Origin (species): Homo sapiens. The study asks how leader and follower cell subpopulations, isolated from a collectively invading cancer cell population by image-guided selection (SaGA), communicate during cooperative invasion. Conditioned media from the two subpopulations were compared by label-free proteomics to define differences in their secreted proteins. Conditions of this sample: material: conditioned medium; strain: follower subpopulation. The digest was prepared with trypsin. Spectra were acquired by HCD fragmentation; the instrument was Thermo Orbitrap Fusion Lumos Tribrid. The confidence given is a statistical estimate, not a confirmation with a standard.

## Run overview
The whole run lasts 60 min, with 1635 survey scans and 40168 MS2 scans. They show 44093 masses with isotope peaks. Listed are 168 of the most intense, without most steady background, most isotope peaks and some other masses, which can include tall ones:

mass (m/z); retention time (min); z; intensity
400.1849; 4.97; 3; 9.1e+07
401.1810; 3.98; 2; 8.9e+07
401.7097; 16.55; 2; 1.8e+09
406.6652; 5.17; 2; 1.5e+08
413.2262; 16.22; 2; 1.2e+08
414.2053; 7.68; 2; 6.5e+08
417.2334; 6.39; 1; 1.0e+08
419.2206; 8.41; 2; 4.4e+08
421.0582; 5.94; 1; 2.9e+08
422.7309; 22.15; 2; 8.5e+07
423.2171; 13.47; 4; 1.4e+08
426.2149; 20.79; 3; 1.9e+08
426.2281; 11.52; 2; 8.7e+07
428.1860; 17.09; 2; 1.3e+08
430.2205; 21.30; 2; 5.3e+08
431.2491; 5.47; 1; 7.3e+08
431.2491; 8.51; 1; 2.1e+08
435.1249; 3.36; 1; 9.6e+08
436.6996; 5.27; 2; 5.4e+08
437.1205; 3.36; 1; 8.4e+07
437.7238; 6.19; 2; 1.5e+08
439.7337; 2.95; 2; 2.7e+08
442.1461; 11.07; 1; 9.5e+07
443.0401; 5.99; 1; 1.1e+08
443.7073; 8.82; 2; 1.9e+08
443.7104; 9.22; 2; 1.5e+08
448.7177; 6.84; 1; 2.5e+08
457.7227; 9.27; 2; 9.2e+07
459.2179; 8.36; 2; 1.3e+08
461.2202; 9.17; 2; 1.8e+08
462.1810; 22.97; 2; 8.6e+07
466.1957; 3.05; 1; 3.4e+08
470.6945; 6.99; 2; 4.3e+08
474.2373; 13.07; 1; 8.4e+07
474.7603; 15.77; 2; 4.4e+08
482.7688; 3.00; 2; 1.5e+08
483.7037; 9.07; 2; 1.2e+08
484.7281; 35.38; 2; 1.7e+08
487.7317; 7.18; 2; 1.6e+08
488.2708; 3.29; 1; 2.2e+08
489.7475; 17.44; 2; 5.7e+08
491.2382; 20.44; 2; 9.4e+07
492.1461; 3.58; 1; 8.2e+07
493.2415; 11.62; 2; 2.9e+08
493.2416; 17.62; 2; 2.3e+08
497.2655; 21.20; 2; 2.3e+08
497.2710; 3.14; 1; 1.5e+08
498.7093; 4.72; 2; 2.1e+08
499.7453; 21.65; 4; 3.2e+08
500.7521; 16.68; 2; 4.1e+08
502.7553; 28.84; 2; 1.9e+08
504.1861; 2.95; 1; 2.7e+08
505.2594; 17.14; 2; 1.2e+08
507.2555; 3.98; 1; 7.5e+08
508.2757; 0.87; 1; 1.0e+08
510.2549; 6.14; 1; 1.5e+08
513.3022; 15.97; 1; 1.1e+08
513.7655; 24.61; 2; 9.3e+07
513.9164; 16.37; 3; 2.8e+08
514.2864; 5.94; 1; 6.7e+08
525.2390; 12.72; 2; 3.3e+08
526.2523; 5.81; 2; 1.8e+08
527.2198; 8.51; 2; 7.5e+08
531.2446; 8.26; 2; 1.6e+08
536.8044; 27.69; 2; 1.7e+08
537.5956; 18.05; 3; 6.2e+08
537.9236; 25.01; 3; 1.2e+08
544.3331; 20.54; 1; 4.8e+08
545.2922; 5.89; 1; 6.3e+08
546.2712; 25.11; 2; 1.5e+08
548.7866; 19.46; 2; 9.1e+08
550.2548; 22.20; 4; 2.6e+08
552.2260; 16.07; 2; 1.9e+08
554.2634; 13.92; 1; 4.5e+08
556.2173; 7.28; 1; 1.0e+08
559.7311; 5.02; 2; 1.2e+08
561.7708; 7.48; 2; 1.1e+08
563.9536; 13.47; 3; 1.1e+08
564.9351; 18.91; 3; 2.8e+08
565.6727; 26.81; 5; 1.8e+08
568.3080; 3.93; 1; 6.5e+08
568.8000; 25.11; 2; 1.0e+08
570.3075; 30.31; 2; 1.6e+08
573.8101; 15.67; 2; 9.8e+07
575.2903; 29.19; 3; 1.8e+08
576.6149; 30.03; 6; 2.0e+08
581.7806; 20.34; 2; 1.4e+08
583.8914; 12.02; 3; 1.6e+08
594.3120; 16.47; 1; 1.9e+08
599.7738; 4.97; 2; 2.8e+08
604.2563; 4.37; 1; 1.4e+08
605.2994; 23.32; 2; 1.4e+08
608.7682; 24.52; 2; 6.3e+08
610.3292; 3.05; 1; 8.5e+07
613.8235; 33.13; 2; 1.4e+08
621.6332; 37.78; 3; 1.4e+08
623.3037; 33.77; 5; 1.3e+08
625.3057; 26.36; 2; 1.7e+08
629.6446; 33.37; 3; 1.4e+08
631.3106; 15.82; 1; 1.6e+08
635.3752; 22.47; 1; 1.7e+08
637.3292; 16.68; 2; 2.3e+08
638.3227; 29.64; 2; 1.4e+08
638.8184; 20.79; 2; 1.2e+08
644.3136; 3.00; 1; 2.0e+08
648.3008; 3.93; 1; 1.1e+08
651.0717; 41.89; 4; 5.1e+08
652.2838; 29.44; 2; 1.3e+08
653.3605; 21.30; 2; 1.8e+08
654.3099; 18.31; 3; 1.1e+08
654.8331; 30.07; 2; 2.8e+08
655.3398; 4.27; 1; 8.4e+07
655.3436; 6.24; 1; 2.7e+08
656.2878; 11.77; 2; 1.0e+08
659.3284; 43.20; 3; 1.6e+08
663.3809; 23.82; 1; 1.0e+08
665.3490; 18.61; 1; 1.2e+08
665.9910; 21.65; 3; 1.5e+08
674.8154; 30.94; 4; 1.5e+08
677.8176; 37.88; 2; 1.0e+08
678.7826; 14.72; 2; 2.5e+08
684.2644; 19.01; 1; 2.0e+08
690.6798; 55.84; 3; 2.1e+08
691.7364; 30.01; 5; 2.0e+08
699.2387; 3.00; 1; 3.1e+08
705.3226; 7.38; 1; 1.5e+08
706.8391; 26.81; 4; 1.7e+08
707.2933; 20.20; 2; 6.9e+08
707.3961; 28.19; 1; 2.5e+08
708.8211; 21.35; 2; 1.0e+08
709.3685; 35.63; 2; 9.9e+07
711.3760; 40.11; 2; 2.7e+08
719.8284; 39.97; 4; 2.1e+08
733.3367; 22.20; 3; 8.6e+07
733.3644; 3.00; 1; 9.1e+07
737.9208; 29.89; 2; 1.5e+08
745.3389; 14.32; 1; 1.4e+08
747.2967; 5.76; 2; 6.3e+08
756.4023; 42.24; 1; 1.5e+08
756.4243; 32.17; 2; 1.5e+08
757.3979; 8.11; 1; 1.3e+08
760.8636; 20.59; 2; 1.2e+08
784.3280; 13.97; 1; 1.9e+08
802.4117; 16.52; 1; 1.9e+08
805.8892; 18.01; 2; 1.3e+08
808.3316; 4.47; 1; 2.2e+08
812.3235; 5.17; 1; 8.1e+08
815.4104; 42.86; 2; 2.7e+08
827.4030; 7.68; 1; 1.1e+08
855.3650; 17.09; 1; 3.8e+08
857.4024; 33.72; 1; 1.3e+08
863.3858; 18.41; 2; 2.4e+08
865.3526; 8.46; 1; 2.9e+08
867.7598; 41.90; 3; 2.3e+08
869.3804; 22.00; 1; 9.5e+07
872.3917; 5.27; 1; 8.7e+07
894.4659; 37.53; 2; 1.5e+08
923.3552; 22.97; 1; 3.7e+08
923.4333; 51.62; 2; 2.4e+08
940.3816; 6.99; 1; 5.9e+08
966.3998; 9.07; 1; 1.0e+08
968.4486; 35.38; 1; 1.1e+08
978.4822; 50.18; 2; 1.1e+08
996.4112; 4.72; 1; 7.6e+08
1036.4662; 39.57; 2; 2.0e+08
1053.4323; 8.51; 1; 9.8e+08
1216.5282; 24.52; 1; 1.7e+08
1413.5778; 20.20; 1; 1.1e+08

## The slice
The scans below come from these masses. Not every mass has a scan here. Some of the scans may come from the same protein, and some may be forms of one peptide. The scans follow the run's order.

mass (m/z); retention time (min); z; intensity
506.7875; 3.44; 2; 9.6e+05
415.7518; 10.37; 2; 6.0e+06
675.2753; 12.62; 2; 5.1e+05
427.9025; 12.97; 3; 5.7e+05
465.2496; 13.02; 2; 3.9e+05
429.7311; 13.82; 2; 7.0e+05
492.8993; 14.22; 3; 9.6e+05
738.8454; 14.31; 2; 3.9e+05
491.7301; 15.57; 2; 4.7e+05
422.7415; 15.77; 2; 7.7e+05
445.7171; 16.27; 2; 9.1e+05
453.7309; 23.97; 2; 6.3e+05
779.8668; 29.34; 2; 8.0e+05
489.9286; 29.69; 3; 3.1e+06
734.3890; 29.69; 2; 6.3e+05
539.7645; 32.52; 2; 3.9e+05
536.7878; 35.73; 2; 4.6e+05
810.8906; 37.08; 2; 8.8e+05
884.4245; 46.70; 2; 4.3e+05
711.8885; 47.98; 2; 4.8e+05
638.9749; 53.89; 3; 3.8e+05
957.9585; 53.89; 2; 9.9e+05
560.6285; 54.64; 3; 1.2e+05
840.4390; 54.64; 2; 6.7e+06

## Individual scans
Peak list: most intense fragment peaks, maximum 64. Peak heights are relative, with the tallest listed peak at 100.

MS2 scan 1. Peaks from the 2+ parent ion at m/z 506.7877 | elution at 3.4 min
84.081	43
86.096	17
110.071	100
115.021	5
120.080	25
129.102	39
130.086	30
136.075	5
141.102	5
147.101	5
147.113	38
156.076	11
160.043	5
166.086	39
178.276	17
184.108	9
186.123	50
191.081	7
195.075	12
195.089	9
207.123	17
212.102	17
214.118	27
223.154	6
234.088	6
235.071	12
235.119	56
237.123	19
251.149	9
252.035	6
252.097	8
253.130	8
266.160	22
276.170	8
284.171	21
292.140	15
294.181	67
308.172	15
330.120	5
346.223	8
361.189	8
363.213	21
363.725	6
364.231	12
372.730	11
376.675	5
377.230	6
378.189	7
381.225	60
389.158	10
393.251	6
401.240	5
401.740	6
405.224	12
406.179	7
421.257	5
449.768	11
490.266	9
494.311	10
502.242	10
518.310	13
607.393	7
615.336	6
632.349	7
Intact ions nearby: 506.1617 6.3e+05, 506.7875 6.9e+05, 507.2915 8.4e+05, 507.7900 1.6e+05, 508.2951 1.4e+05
Fragment ions:
| m/z | ion |
|---|---|
| 147.11 | y1 |
| 284.17 | y2 |
| 381.23 | y3 |
| 494.31 | y4 |
| 607.39 | y5 |
| 372.73 | y6(2+) |
| 401.24 | y7(2+) |
| 449.77 | y8(2+) |
| 212.10 | b2 |
| 406.18 | b4 |
| 632.35 | b6 |
| 129.10 | y1-18 |
| 130.09 | y1-17 |
| 266.16 | y2-18 |
| 363.21 | y3-18 |
| 195.08 | b2-17 |
| 252.10 | b3-17 |
| 389.16 | b4-17 |
| 502.24 | b5-17 |
| 184.11 | a2 |
| 378.19 | a4 |
| 292.14 | int. PGH |
| 308.17 | int. GHL |
| 405.22 | int. PGHL |
| 421.26 | int. GHLL |
| 518.31 | int. PGHLL |
| 84.08 | K-17 immonium |
| 86.10 | L/I immonium |
| 110.07 | H immonium |
Peptide: NPGHLLPHK
How sure: 0.99
Other contenders: -

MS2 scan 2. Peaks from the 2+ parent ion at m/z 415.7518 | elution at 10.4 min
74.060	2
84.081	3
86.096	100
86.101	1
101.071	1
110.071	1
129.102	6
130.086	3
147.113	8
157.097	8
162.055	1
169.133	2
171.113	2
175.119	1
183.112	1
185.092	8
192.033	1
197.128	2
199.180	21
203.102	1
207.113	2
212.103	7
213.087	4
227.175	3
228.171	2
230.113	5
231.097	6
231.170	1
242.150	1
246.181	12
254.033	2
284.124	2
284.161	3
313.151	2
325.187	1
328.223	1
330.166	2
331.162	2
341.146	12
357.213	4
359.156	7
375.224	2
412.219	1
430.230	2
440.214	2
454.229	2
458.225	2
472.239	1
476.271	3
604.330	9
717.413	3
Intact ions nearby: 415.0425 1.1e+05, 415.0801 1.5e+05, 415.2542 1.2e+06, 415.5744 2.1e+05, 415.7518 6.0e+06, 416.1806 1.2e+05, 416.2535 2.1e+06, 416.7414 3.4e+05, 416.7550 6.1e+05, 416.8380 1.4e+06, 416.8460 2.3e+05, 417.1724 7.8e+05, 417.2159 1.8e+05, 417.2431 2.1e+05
Fragment ions:
| m/z | ion |
|---|---|
| 147.11 | y1 |
| 246.18 | y2 |
| 375.22 | y3 |
| 476.27 | y4 |
| 604.33 | y6 |
| 717.41 | y7 |
| 227.18 | b2 |
| 129.10 | y1-18 |
| 130.09 | y1-17 |
| 228.17 | y2-18 |
| 357.21 | y3-18 |
| 199.18 | a2 |
| 171.11 | int. LG |
| 203.10 | int. TE-28 |
| 212.10 | int. GAT-18 |
| 213.09 | int. TE-18 |
| 230.11 | int. GAT |
| 231.10 | int. TE |
| 242.15 | int. LGA |
| 330.17 | int. TEV |
| 359.16 | int. GATE |
| 74.06 | T immonium |
| 84.08 | K-17 immonium |
| 86.10 | L/I immonium |
Peptide: ILGATEVK
How sure: 0.99
Other contenders: -

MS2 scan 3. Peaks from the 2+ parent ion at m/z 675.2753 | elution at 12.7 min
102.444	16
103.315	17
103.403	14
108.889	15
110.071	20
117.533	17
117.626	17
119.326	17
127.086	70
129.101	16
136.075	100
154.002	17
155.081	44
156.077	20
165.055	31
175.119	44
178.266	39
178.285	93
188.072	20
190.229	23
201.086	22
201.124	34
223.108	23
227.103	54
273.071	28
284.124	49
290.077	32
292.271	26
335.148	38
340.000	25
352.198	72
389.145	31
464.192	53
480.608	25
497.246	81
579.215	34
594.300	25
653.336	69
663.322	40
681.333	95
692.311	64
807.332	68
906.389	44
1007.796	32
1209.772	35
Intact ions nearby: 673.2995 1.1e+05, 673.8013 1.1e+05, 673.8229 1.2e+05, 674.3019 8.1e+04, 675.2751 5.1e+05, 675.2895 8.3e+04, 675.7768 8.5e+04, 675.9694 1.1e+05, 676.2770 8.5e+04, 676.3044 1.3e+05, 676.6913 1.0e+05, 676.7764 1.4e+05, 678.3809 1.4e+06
Fragment ions:
| m/z | ion |
|---|---|
| 175.12 | y1 |
| 335.15 | y2 |
| 464.19 | y3 |
| 579.22 | y4 |
| 692.31 | y5 |
| 807.33 | y6 |
| 906.39 | y7 |
| 155.08 | b2 |
| 284.12 | b3 |
| 127.09 | a2 |
| 389.15 | int. EC[Carbamidomethyl]V |
Peptide: GPEC[Carbamidomethyl]VDIDEC[Carbamidomethyl]R
How sure: 0.99
Other contenders: -

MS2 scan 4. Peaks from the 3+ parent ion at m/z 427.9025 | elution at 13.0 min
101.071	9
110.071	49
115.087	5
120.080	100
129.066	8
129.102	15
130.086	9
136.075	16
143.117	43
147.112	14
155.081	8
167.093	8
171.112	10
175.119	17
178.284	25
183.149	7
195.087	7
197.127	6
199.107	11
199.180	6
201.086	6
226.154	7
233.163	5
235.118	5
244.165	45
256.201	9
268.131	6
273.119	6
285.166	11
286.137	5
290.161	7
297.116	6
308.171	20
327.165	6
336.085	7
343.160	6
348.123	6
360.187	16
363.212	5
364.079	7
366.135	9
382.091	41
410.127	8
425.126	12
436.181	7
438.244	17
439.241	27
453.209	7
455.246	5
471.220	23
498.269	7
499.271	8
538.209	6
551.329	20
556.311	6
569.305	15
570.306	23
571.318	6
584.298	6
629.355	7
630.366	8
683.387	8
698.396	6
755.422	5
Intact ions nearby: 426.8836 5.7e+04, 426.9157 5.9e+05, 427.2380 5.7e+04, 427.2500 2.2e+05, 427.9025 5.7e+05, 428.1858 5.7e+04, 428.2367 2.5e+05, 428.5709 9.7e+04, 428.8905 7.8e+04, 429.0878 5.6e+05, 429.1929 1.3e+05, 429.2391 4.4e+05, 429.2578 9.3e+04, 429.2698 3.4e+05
Fragment ions:
| m/z | ion |
|---|---|
| 147.11 | y1 |
| 244.17 | y2 |
| 438.24 | y4 |
| 551.33 | y5 |
| 698.40 | y6 |
| 199.11 | b2 |
| 286.14 | b3 |
| 343.16 | b4 |
| 471.22 | b5 |
| 584.30 | b6 |
| 129.10 | y1-18 |
| 130.09 | y1-17 |
| 226.15 | y2-18 |
| 363.21 | y3-18 |
| 268.13 | b3-18 |
| 453.21 | b5-18 |
| 171.11 | a2 |
| 273.12 | int. SGQ |
| 308.17 | int. LGH |
| 101.07 | Q immonium |
| 110.07 | H immonium |
| 120.08 | F immonium |
Peptide: PTSGQLFLGHPK
How sure: 0.99
Other contenders: -

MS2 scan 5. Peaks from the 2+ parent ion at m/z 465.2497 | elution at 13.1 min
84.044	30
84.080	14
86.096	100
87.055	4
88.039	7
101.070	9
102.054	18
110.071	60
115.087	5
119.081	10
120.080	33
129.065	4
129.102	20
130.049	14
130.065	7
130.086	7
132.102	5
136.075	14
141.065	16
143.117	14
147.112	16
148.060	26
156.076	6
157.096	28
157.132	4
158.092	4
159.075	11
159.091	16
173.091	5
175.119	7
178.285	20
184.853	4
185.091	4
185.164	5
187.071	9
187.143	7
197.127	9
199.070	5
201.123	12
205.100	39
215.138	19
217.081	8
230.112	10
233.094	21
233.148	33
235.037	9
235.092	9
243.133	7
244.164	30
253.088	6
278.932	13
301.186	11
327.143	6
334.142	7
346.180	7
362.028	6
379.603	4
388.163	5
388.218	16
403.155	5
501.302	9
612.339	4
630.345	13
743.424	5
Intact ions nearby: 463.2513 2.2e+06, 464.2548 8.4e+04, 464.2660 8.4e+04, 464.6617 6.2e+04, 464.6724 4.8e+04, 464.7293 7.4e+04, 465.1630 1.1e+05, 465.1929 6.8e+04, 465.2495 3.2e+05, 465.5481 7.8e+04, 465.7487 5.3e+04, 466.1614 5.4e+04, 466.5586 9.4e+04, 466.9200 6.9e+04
Fragment ions:
| m/z | ion |
|---|---|
| 147.11 | y1 |
| 244.16 | y2 |
| 301.19 | y3 |
| 388.22 | y4 |
| 501.30 | y5 |
| 630.35 | y6 |
| 743.42 | y7 |
| 187.07 | b2 |
| 129.10 | y1-18 |
| 130.09 | y1-17 |
| 612.34 | y6-18 |
| 159.08 | a2 |
| 84.04 | E-18 immonium |
| 84.08 | K-17 immonium |
| 86.10 | L/I immonium |
| 88.04 | D immonium |
| 102.05 | E immonium |
Peptide: ADIEISGPK
How sure: 0.99
Other contenders: -

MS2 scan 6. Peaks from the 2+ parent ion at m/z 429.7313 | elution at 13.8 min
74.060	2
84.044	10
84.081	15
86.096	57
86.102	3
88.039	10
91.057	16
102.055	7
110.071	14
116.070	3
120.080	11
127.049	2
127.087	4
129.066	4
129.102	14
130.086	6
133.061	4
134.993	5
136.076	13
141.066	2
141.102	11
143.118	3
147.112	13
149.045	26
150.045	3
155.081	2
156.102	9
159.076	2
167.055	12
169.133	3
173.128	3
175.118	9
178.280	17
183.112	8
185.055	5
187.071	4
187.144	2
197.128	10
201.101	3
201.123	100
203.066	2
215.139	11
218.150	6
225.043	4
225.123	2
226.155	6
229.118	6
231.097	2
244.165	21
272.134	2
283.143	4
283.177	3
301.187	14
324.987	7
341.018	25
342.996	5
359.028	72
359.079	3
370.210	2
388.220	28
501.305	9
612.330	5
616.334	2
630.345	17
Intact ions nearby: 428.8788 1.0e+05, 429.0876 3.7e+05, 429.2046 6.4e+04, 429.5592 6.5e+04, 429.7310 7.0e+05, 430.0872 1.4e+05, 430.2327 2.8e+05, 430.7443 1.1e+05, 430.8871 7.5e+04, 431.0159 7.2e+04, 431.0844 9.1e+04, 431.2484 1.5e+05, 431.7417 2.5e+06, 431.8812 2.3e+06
Compared with scan 5, this peptide measures about 71.04 Da lighter. Shared peaks include that scan's y1, y2, y3, y4, y5 and y6.
Fragment ions:
| m/z | ion |
|---|---|
| 147.11 | y1 |
| 244.17 | y2 |
| 301.19 | y3 |
| 388.22 | y4 |
| 501.31 | y5 |
| 630.35 | y6 |
| 229.12 | b2 |
| 129.10 | y1-18 |
| 130.09 | y1-17 |
| 226.16 | y2-18 |
| 283.18 | y3-18 |
| 370.21 | y4-18 |
| 612.33 | y6-18 |
| 88.04 | a1 |
| 201.12 | a2 |
| 127.09 | int. GP-28 |
| 155.08 | int. GP |
| 84.04 | E-18 immonium |
| 84.08 | K-17 immonium |
| 86.10 | L/I immonium |
| 102.06 | E immonium |
Peptide: DIEISGPK
How sure: 0.99
Other contenders: -

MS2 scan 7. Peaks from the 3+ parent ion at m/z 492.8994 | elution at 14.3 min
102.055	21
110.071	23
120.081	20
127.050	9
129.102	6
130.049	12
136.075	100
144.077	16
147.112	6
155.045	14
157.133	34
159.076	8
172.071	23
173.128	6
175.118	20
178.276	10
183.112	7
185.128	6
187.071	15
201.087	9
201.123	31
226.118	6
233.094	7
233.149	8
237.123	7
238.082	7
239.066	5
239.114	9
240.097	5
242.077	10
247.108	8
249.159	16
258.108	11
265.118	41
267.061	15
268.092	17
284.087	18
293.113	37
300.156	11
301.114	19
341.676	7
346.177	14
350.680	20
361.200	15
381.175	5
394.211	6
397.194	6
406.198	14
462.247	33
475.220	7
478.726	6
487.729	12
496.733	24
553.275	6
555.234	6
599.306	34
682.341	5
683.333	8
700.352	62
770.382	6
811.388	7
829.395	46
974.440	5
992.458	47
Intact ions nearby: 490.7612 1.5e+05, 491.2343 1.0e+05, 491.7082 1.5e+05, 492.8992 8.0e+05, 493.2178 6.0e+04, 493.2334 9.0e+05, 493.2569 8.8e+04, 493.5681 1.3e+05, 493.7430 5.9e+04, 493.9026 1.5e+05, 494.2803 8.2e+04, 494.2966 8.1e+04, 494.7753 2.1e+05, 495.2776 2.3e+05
Fragment ions:
| m/z | ion |
|---|---|
| 175.12 | y1 |
| 361.20 | y2 |
| 462.25 | y3 |
| 599.31 | y4 |
| 300.16 | y4(2+) |
| 700.35 | y5 |
| 350.68 | y5(2+) |
| 829.40 | y6 |
| 992.46 | y7 |
| 496.73 | y7(2+) |
| 553.28 | y8(2+) |
| 172.07 | b2 |
| 301.11 | b3 |
| 682.34 | y5-18 |
| 341.68 | y5-18(2+) |
| 811.39 | y6-18 |
| 406.20 | y6-18(2+) |
| 974.44 | y7-18 |
| 487.73 | y7-18(2+) |
| 155.05 | b2-17 |
| 284.09 | b3-17 |
| 144.08 | a2 |
| 157.13 | int. AI-28 |
| 159.08 | int. GE-28 |
| 185.13 | int. AI |
| 187.07 | int. GE |
| 201.09 | int. EA |
| 239.11 | int. TH |
| 240.10 | int. GEA-18 |
| 258.11 | int. GEA |
| 265.12 | int. YE-28 |
| 293.11 | int. YE |
| 102.06 | E immonium |
| 110.07 | H immonium |
| 136.08 | Y immonium |
Peptide: NGEAIYETHTWR
How sure: 0.99
Other contenders: -

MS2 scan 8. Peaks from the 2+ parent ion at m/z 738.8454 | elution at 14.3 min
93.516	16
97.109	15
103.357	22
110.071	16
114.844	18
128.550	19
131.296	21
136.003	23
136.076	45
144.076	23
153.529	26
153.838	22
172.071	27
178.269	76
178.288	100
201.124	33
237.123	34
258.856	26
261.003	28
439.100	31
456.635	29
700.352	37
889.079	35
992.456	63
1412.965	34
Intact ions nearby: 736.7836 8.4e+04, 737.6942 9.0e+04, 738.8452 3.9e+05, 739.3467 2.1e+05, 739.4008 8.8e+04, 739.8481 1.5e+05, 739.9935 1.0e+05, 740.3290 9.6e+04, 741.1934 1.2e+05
The same neutral mass as scan 7, in a different charge state and at about the same time. Recurring here: scan 7's b2, y5 and y7.
Fragment ions:
| m/z | ion |
|---|---|
| 700.35 | y5 |
| 992.46 | y7 |
| 172.07 | b2 |
| 144.08 | a2 |
| 110.07 | H immonium |
| 136.08 | Y immonium |
Peptide: NGEAIYETHTWR
How sure: 0.70
Other contenders: -

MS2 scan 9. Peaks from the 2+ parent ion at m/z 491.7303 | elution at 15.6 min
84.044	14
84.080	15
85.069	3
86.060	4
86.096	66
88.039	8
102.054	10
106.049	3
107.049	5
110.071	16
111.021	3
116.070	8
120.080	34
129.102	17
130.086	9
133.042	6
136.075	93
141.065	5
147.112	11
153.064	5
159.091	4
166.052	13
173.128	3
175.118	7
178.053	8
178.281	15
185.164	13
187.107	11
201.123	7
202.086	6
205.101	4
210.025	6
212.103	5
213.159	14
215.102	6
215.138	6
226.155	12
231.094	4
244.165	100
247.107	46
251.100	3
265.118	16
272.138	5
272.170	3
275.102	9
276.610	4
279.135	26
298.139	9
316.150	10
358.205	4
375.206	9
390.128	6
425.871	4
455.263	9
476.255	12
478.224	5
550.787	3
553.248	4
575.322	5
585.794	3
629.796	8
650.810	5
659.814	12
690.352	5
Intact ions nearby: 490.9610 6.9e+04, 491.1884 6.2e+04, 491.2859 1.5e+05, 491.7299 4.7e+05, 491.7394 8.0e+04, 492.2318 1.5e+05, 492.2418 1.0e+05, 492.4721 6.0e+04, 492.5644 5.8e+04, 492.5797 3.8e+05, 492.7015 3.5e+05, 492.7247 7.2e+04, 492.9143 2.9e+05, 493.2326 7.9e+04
Fragment ions:
| m/z | ion |
|---|---|
| 147.11 | y1 |
| 244.17 | y2 |
| 375.21 | y3 |
| 476.26 | y4 |
| 575.32 | y5 |
| 690.35 | y6 |
| 129.10 | y1-18 |
| 130.09 | y1-17 |
| 226.16 | y2-18 |
| 275.10 | b2-18 |
| 390.13 | b3-18 |
| 102.05 | a1 |
| 265.12 | a2 |
| 298.14 | int. DVT-18 |
| 316.15 | int. DVT |
| 84.04 | E-18 immonium |
| 84.08 | K-17 immonium |
| 88.04 | D immonium |
| 136.08 | Y immonium |
Peptide: EYDVTMPK
How sure: 0.99
Other contenders: -

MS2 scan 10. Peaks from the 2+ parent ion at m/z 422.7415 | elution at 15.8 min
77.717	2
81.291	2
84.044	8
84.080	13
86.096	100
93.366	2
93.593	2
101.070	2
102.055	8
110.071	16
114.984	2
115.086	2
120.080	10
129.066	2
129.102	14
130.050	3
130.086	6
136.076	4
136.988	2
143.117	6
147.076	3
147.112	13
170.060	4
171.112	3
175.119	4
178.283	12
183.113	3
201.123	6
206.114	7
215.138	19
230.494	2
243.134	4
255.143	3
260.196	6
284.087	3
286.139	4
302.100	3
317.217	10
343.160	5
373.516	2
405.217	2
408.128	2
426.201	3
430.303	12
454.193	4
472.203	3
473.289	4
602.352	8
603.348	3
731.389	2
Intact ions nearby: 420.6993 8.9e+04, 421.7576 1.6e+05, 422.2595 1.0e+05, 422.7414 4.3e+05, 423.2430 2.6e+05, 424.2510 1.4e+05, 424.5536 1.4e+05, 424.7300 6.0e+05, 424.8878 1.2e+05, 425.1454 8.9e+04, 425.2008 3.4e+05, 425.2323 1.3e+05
Fragment ions:
| m/z | ion |
|---|---|
| 147.11 | y1 |
| 260.20 | y2 |
| 317.22 | y3 |
| 430.30 | y4 |
| 602.35 | y6 |
| 731.39 | y7 |
| 243.13 | b2 |
| 129.10 | y1-18 |
| 130.09 | y1-17 |
| 215.14 | a2 |
| 143.12 | int. LG-28 |
| 171.11 | int. LG |
| 284.09 | int. EGD-18 |
| 286.14 | int. GDL |
| 302.10 | int. EGD |
| 343.16 | int. GDLG |
| 84.04 | E-18 immonium |
| 84.08 | K-17 immonium |
| 86.10 | L/I immonium |
| 102.06 | E immonium |
Peptide: LEGDLGLK
How sure: 0.99
Other contenders: -

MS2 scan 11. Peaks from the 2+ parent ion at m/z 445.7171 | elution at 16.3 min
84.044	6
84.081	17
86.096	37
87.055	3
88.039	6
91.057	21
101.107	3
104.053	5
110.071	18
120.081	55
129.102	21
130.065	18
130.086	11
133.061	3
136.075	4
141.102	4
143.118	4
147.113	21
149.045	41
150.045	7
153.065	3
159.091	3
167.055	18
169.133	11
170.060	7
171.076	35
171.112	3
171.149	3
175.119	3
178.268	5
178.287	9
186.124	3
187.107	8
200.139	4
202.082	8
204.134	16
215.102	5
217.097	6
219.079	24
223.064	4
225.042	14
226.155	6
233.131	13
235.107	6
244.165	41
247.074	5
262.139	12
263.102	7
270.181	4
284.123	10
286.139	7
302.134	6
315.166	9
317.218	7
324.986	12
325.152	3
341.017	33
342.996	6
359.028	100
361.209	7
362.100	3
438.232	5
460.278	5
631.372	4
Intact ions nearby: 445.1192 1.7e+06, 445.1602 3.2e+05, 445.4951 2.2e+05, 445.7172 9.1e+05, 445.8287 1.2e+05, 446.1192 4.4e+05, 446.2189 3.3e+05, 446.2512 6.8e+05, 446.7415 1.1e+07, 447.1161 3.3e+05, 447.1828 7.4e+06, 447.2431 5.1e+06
Fragment ions: no assignments
Peptide: not identified

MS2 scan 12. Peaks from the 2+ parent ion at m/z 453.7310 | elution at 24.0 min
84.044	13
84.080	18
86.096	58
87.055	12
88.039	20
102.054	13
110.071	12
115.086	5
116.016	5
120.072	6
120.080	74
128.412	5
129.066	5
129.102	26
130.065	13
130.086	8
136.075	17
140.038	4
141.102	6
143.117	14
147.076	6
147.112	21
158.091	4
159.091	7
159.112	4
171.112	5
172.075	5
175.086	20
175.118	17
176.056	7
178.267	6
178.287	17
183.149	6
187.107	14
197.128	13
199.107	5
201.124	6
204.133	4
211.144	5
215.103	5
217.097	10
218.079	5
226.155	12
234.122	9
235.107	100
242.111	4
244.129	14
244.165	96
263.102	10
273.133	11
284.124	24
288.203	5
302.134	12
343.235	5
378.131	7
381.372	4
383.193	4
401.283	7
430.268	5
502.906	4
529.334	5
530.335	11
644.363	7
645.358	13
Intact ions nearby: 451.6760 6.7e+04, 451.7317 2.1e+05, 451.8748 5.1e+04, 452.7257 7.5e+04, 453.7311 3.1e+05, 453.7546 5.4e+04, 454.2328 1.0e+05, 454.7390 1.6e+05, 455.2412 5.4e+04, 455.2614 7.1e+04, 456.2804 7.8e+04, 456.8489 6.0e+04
Fragment ions:
| m/z | ion |
|---|---|
| 147.11 | y1 |
| 244.17 | y2 |
| 343.24 | y3 |
| 430.27 | y4 |
| 529.33 | y5 |
| 644.36 | y6 |
| 263.10 | b2 |
| 378.13 | b3 |
| 129.10 | y1-18 |
| 130.09 | y1-17 |
| 226.16 | y2-18 |
| 88.04 | a1 |
| 235.11 | a2 |
| 284.12 | int. DVS-18 |
| 302.13 | int. DVS |
| 84.08 | K-17 immonium |
| 120.08 | F immonium |
Peptide: DFDVSVPK
How sure: 0.99
Other contenders: -

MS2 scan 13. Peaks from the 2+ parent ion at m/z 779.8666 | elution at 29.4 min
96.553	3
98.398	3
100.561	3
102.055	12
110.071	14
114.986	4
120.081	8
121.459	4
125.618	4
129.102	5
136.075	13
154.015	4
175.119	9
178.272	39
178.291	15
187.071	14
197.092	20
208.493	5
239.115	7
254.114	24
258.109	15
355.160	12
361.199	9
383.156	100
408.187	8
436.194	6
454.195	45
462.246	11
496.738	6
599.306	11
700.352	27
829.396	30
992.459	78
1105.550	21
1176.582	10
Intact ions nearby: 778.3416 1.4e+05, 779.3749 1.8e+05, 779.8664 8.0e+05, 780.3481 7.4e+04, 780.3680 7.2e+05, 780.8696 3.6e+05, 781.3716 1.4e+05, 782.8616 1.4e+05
Compared with scan 7, this peptide measures about 82.04 Da heavier. The peaks in common include scan 7's y1, y2, y3, y4, y5, y6, y7 and y7(2+). Shifted by that mass: scan 7's b2 to 254.11 (b3 here), b3 to 383.16 (b4 here).
Fragment ions:
| m/z | ion |
|---|---|
| 175.12 | y1 |
| 361.20 | y2 |
| 462.25 | y3 |
| 599.31 | y4 |
| 700.35 | y5 |
| 829.40 | y6 |
| 992.46 | y7 |
| 496.74 | y7(2+) |
| 1105.55 | y8 |
| 1176.58 | y9 |
| 197.09 | b2 |
| 254.11 | b3 |
| 383.16 | b4 |
| 454.20 | b5 |
| 355.16 | a4 |
| 187.07 | int. GE |
| 239.12 | int. TH |
| 258.11 | int. GEA |
| 102.06 | E immonium |
| 110.07 | H immonium |
| 136.08 | Y immonium |
Peptide: VN[Ammonia-loss]GEAIYETHTWR
How sure: 0.75
Other contenders: -

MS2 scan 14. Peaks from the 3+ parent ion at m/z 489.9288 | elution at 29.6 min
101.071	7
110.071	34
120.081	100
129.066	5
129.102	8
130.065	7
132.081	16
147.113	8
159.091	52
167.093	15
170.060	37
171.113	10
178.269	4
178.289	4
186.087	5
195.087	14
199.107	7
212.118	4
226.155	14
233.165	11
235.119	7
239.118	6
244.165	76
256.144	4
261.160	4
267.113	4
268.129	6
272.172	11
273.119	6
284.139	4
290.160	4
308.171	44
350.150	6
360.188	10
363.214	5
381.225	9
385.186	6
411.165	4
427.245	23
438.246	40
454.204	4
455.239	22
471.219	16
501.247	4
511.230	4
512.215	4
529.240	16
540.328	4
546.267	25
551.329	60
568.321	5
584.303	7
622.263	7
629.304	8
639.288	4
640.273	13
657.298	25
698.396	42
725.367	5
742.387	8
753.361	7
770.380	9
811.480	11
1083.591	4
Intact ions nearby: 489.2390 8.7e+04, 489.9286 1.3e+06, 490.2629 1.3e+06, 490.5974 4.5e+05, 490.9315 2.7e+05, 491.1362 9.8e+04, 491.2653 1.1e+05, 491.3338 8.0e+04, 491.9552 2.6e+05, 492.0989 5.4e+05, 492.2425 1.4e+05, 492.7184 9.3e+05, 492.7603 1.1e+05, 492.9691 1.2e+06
Against scan 4, the neutral mass is about 186.08 Da heavier. The peaks in common include scan 4's y1, y2, y4, y5 and y6. Shifted by that mass: that scan's b2 to 385.19 (b3 here), b4 to 529.24 (b5 here), b5 to 657.30 (b6 here), b6 to 770.38 (b7 here).
Fragment ions:
| m/z | ion |
|---|---|
| 147.11 | y1 |
| 244.17 | y2 |
| 381.23 | y3 |
| 438.25 | y4 |
| 551.33 | y5 |
| 698.40 | y6 |
| 811.48 | y7 |
| 1083.59 | y10 |
| 284.14 | b2 |
| 385.19 | b3 |
| 529.24 | b5 |
| 657.30 | b6 |
| 770.38 | b7 |
| 129.10 | y1-18 |
| 226.16 | y2-18 |
| 363.21 | y3-18 |
| 454.20 | b4-18 |
| 511.23 | b5-18 |
| 639.29 | b6-18 |
| 640.27 | b6-17 |
| 753.36 | b7-17 |
| 256.14 | a2 |
| 501.25 | a5 |
| 629.30 | a6 |
| 742.39 | a7 |
| 167.09 | int. GH-28 |
| 171.11 | int. LG |
| 186.09 | int. GQ |
| 195.09 | int. GH |
| 199.11 | int. PT |
| 233.17 | int. LF-28 |
| 235.12 | int. HP |
| 261.16 | int. LF |
| 273.12 | int. SGQ |
| 308.17 | int. LGH |
| 455.24 | int. FLGH |
| 471.22 | int. PTSGQ |
| 584.30 | int. PTSGQL |
| 101.07 | Q immonium |
| 110.07 | H immonium |
| 120.08 | F immonium |
| 159.09 | W immonium |
Peptide: WPTSGQLFLGHPK
How sure: 0.99
Other contenders: -

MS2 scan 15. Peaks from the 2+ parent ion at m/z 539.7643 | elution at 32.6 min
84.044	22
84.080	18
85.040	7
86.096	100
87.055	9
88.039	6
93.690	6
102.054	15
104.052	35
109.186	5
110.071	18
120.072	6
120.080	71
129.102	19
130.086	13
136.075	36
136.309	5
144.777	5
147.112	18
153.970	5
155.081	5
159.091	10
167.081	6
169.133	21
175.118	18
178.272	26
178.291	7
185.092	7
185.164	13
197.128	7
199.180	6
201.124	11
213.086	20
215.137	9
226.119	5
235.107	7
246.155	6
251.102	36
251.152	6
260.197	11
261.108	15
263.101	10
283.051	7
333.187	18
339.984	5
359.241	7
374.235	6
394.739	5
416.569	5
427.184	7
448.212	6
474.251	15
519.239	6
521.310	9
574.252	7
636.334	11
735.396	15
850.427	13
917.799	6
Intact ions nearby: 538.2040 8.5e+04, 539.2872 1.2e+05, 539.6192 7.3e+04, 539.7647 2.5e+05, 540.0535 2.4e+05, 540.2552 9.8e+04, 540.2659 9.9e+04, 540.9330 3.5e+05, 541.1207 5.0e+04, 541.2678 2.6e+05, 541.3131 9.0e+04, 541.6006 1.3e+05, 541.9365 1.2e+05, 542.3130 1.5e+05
Fragment ions:
| m/z | ion |
|---|---|
| 147.11 | y1 |
| 260.20 | y2 |
| 374.24 | y3 |
| 521.31 | y4 |
| 636.33 | y5 |
| 735.40 | y6 |
| 850.43 | y7 |
| 474.25 | y8(2+) |
| 129.10 | y1-18 |
| 130.09 | y1-17 |
| 427.18 | int. PDVD |
| 574.25 | int. PDVDF |
| 84.08 | K-17 immonium |
| 86.10 | L/I immonium |
| 87.06 | N immonium |
| 88.04 | D immonium |
| 104.05 | M immonium |
| 120.08 | F immonium |
Peptide: MPDVDFNLK
How sure: 0.99
Other contenders: -

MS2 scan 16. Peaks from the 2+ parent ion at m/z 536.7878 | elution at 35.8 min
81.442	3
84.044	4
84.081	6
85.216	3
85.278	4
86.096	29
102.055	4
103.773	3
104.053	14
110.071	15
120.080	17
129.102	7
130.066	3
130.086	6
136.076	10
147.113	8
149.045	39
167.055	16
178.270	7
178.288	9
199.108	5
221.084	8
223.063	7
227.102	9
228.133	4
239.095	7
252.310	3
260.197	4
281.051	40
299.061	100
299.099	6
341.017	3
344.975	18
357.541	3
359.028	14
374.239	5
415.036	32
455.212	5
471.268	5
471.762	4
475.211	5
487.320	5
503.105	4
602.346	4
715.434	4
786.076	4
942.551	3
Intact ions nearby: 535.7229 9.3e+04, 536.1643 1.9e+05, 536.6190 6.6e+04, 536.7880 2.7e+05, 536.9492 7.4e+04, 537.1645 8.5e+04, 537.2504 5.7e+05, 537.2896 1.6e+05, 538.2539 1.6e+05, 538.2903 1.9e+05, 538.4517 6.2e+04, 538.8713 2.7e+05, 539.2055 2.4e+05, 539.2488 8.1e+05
Fragment ions:
| m/z | ion |
|---|---|
| 147.11 | y1 |
| 260.20 | y2 |
| 374.24 | y3 |
| 487.32 | y4 |
| 602.35 | y5 |
| 715.43 | y6 |
| 471.27 | y8(2+) |
| 129.10 | y1-18 |
| 130.09 | y1-17 |
| 84.04 | E-18 immonium |
| 84.08 | K-17 immonium |
| 86.10 | L/I immonium |
| 102.06 | E immonium |
| 104.05 | M immonium |
Peptide: MPEIDLNLK
How sure: 0.98
Other contenders: -

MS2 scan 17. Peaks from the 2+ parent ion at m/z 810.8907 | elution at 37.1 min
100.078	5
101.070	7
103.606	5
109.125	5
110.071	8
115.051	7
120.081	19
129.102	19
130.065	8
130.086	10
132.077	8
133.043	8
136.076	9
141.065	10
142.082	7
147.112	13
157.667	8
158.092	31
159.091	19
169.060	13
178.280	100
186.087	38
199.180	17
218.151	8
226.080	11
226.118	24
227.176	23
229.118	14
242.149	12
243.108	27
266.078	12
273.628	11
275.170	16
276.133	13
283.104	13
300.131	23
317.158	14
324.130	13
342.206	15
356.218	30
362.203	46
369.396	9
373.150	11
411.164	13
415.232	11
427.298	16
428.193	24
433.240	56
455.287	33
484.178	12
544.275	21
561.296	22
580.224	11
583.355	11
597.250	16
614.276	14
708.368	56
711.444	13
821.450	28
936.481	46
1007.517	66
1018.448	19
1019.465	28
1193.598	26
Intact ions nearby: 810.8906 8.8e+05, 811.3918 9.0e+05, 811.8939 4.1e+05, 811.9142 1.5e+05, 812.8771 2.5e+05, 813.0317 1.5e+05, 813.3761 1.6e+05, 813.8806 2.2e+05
Fragment ions:
| m/z | ion |
|---|---|
| 147.11 | y1 |
| 218.15 | y2 |
| 275.17 | y3 |
| 362.20 | y4 |
| 433.24 | y5 |
| 561.30 | y6 |
| 708.37 | y7 |
| 821.45 | y8 |
| 936.48 | y9 |
| 1007.52 | y10 |
| 1193.60 | y11 |
| 186.09 | b2 |
| 300.13 | b3 |
| 428.19 | b4 |
| 614.28 | b5 |
| 129.10 | y1-18 |
| 130.09 | y1-17 |
| 415.23 | y5-18 |
| 544.28 | y6-17 |
| 169.06 | b2-17 |
| 283.10 | b3-17 |
| 411.16 | b4-17 |
| 597.25 | b5-17 |
| 158.09 | a2 |
| 229.12 | int. DI |
| 243.11 | int. NQ |
| 276.13 | int. FQ |
| 373.15 | int. WAD |
| 101.07 | Q immonium |
| 120.08 | F immonium |
| 159.09 | W immonium |
Peptide: NANQWADIFQASGAK
How sure: 0.99
Other contenders: -

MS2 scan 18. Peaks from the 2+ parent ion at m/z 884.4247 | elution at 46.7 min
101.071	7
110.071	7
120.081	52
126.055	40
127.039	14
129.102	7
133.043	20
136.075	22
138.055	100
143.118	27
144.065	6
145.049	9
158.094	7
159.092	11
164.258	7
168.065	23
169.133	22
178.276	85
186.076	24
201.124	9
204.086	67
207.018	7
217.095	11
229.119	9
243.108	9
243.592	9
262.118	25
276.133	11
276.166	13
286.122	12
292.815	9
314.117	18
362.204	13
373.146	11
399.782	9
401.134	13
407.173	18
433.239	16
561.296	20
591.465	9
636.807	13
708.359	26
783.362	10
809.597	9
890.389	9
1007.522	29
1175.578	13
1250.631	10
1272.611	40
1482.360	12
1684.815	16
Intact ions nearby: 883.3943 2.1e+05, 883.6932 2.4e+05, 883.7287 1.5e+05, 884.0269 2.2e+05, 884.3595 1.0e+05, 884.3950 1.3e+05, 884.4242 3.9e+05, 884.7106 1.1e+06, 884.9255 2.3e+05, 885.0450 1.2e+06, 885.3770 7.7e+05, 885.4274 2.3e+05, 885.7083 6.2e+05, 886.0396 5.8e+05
Relative to scan 17, the neutral mass is about 147.07 Da heavier. Recurring here: scan 17's y4, y5, y6, y7 and y10.
Fragment ions:
| m/z | ion |
|---|---|
| 362.20 | y4 |
| 433.24 | y5 |
| 561.30 | y6 |
| 708.36 | y7 |
| 1007.52 | y10 |
| 262.12 | b2 |
| 129.10 | y1-18 |
| 201.12 | y2-17 |
| 1175.58 | y11-18 |
| 101.07 | Q immonium |
| 120.08 | F immonium |
| 159.09 | W immonium |
Peptide: FNANQWADIFQASGAK
How sure: 0.90
Other contenders: -

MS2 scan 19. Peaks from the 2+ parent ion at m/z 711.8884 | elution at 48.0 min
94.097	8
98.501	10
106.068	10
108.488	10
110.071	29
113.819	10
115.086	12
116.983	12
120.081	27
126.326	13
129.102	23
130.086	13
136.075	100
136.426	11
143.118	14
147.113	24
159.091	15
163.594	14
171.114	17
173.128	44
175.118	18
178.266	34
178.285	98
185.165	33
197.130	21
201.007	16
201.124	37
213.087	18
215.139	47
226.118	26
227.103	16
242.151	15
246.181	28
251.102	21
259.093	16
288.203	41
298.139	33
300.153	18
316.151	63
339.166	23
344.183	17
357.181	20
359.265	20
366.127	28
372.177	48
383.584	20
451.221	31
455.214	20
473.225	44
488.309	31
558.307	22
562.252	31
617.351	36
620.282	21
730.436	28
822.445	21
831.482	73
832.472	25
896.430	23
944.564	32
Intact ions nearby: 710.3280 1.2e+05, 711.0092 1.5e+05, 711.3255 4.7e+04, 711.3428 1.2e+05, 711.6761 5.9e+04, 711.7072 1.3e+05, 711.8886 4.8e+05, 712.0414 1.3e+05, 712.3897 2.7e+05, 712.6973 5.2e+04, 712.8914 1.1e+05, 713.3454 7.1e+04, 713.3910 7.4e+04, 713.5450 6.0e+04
Fragment ions:
| m/z | ion |
|---|---|
| 147.11 | y1 |
| 246.18 | y2 |
| 359.27 | y3 |
| 488.31 | y4 |
| 617.35 | y5 |
| 730.44 | y6 |
| 831.48 | y7 |
| 944.56 | y8 |
| 201.12 | b2 |
| 316.15 | b3 |
| 129.10 | y1-18 |
| 130.09 | y1-17 |
| 298.14 | b3-18 |
| 173.13 | a2 |
| 344.18 | int. TIE |
| 366.13 | int. SDY |
| 372.18 | int. IEE |
| 473.23 | int. TIEE |
| 136.08 | Y immonium |
Peptide: ISDYLTIEELVK
How sure: 0.99
Other contenders: -

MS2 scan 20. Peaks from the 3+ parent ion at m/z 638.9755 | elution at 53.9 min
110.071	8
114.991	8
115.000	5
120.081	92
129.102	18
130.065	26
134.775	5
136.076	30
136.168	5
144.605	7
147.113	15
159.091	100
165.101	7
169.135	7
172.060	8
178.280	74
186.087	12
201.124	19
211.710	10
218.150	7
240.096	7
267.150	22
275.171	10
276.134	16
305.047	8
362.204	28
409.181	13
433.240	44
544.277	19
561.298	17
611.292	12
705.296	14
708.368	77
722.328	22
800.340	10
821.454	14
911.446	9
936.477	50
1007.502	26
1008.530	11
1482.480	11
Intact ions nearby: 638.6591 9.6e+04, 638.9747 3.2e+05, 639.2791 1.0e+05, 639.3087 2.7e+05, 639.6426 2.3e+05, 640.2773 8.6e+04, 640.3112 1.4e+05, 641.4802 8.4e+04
Relative to scan 18, the neutral mass is about 147.07 Da heavier. Shared peaks include that scan's y4, y5, y6, y7 and y10. Moved by the same mass: scan 18's b2 to 409.18 (b3 here).
Fragment ions:
| m/z | ion |
|---|---|
| 147.11 | y1 |
| 218.15 | y2 |
| 275.17 | y3 |
| 362.20 | y4 |
| 433.24 | y5 |
| 561.30 | y6 |
| 708.37 | y7 |
| 821.45 | y8 |
| 936.48 | y9 |
| 1007.50 | y10 |
| 409.18 | b3 |
| 722.33 | b6 |
| 129.10 | y1-18 |
| 201.12 | y2-17 |
| 544.28 | y6-17 |
| 705.30 | b6-17 |
| 267.15 | a2 |
| 186.09 | int. NA |
| 276.13 | int. FQ |
| 120.08 | F immonium |
| 159.09 | W immonium |
Peptide: FFNANQWADIFQASGAK
How sure: 0.99
Other contenders: -

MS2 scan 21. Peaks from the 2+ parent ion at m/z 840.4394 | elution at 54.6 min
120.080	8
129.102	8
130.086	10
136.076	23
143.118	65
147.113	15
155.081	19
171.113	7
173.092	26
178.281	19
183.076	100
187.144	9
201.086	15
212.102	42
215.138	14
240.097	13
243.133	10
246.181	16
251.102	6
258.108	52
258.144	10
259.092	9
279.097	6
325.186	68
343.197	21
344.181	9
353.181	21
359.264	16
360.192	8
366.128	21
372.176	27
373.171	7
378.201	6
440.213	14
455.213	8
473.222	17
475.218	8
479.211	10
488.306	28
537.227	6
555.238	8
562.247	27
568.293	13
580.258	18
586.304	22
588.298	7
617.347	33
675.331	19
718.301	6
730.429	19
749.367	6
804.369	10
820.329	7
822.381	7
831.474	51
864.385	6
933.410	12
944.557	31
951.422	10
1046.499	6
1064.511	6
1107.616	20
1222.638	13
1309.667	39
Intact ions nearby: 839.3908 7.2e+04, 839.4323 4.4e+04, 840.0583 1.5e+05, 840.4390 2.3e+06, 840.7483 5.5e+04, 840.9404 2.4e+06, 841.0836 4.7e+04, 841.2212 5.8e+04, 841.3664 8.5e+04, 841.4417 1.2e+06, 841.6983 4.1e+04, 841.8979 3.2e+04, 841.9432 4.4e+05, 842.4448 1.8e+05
Against scan 19, the neutral mass is about 257.10 Da heavier. Recurring here: that scan's y1, y2, y3, y4, y5, y6, y7 and y8.
Fragment ions:
| m/z | ion |
|---|---|
| 147.11 | y1 |
| 246.18 | y2 |
| 359.26 | y3 |
| 488.31 | y4 |
| 617.35 | y5 |
| 730.43 | y6 |
| 831.47 | y7 |
| 944.56 | y8 |
| 1107.62 | y9 |
| 1222.64 | y10 |
| 1309.67 | y11 |
| 201.09 | b2 |
| 258.11 | b3 |
| 129.10 | y1-18 |
| 130.09 | y1-17 |
| 183.08 | b2-18 |
| 240.10 | b3-18 |
| 353.18 | b4-18 |
| 440.21 | b5-18 |
| 555.24 | b6-18 |
| 718.30 | b7-18 |
| 173.09 | a2 |
| 143.12 | int. GI-28 |
| 171.11 | int. GI |
| 187.14 | int. LT-28 |
| 215.14 | int. LT |
| 243.13 | int. IE |
| 251.10 | int. DY-28 |
| 258.14 | int. GIS |
| 259.09 | int. EE |
| 279.10 | int. DY |
| 344.18 | int. TIE |
| 360.19 | int. YLT-18 |
| 366.13 | int. SDY |
| 372.18 | int. IEE |
| 373.17 | int. GISD |
| 378.20 | int. YLT |
| 473.22 | int. TIEE |
| 479.21 | int. ISDY |
| 136.08 | Y immonium |
Peptide: EAGISDYLTIEELVK
How sure: 0.99
Other contenders: -

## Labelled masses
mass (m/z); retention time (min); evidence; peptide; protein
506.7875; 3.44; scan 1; NPGHLLPHK; FUCA2
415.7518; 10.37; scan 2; ILGATEVK; FUCA2
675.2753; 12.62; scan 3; GPEC[Carbamidomethyl]VDIDEC[Carbamidomethyl]R; EFEMP2
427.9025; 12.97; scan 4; PTSGQLFLGHPK; FUCA2
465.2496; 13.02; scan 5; ADIEISGPK; AHNAK
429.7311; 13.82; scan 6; DIEISGPK; AHNAK
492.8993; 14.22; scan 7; NGEAIYETHTWR; FUCA2
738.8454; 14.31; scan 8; NGEAIYETHTWR (uncertain); FUCA2, if the peptide is right
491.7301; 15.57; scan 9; EYDVTMPK; AHNAK
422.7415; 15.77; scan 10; LEGDLGLK; AHNAK
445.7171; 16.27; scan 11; unassigned; -
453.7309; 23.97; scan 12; DFDVSVPK; AHNAK
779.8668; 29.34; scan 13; VN[Ammonia-loss]GEAIYETHTWR (uncertain); FUCA2, if the peptide is right
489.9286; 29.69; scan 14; WPTSGQLFLGHPK; FUCA2
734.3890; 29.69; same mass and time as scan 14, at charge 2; WPTSGQLFLGHPK; FUCA2
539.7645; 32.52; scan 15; MPDVDFNLK; AHNAK
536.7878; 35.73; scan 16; MPEIDLNLK; AHNAK
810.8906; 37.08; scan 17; NANQWADIFQASGAK; FUCA2
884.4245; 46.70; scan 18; FNANQWADIFQASGAK; FUCA2
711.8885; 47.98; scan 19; ISDYLTIEELVK; FUCA2
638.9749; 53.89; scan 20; FFNANQWADIFQASGAK; FUCA2
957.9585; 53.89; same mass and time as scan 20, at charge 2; FFNANQWADIFQASGAK; FUCA2
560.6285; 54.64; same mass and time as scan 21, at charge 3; EAGISDYLTIEELVK; FUCA2
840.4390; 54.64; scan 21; EAGISDYLTIEELVK; FUCA2

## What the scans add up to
- Scans 1, 2, 4, 7, 14, 17, 18, 19, 20 and 21: 10 peptides of Plasma alpha-L-fucosidase (FUCA2, Q9BTY2). These scans cover residues 111-127, 282-290, 307-321, 363-374, 402-414 and 416-423 of its 467 residues. Scans 8 and 13 may belong here too.
- Scans 5, 6, 9, 10, 12, 15 and 16: 7 peptides of Neuroblast differentiation-associated protein AHNAK (AHNAK, Q09666). These scans cover residues 380-387, 835-842, 2314-2322, 3295-3303, 4343-4351 and 4866-4873 of its 5890 residues.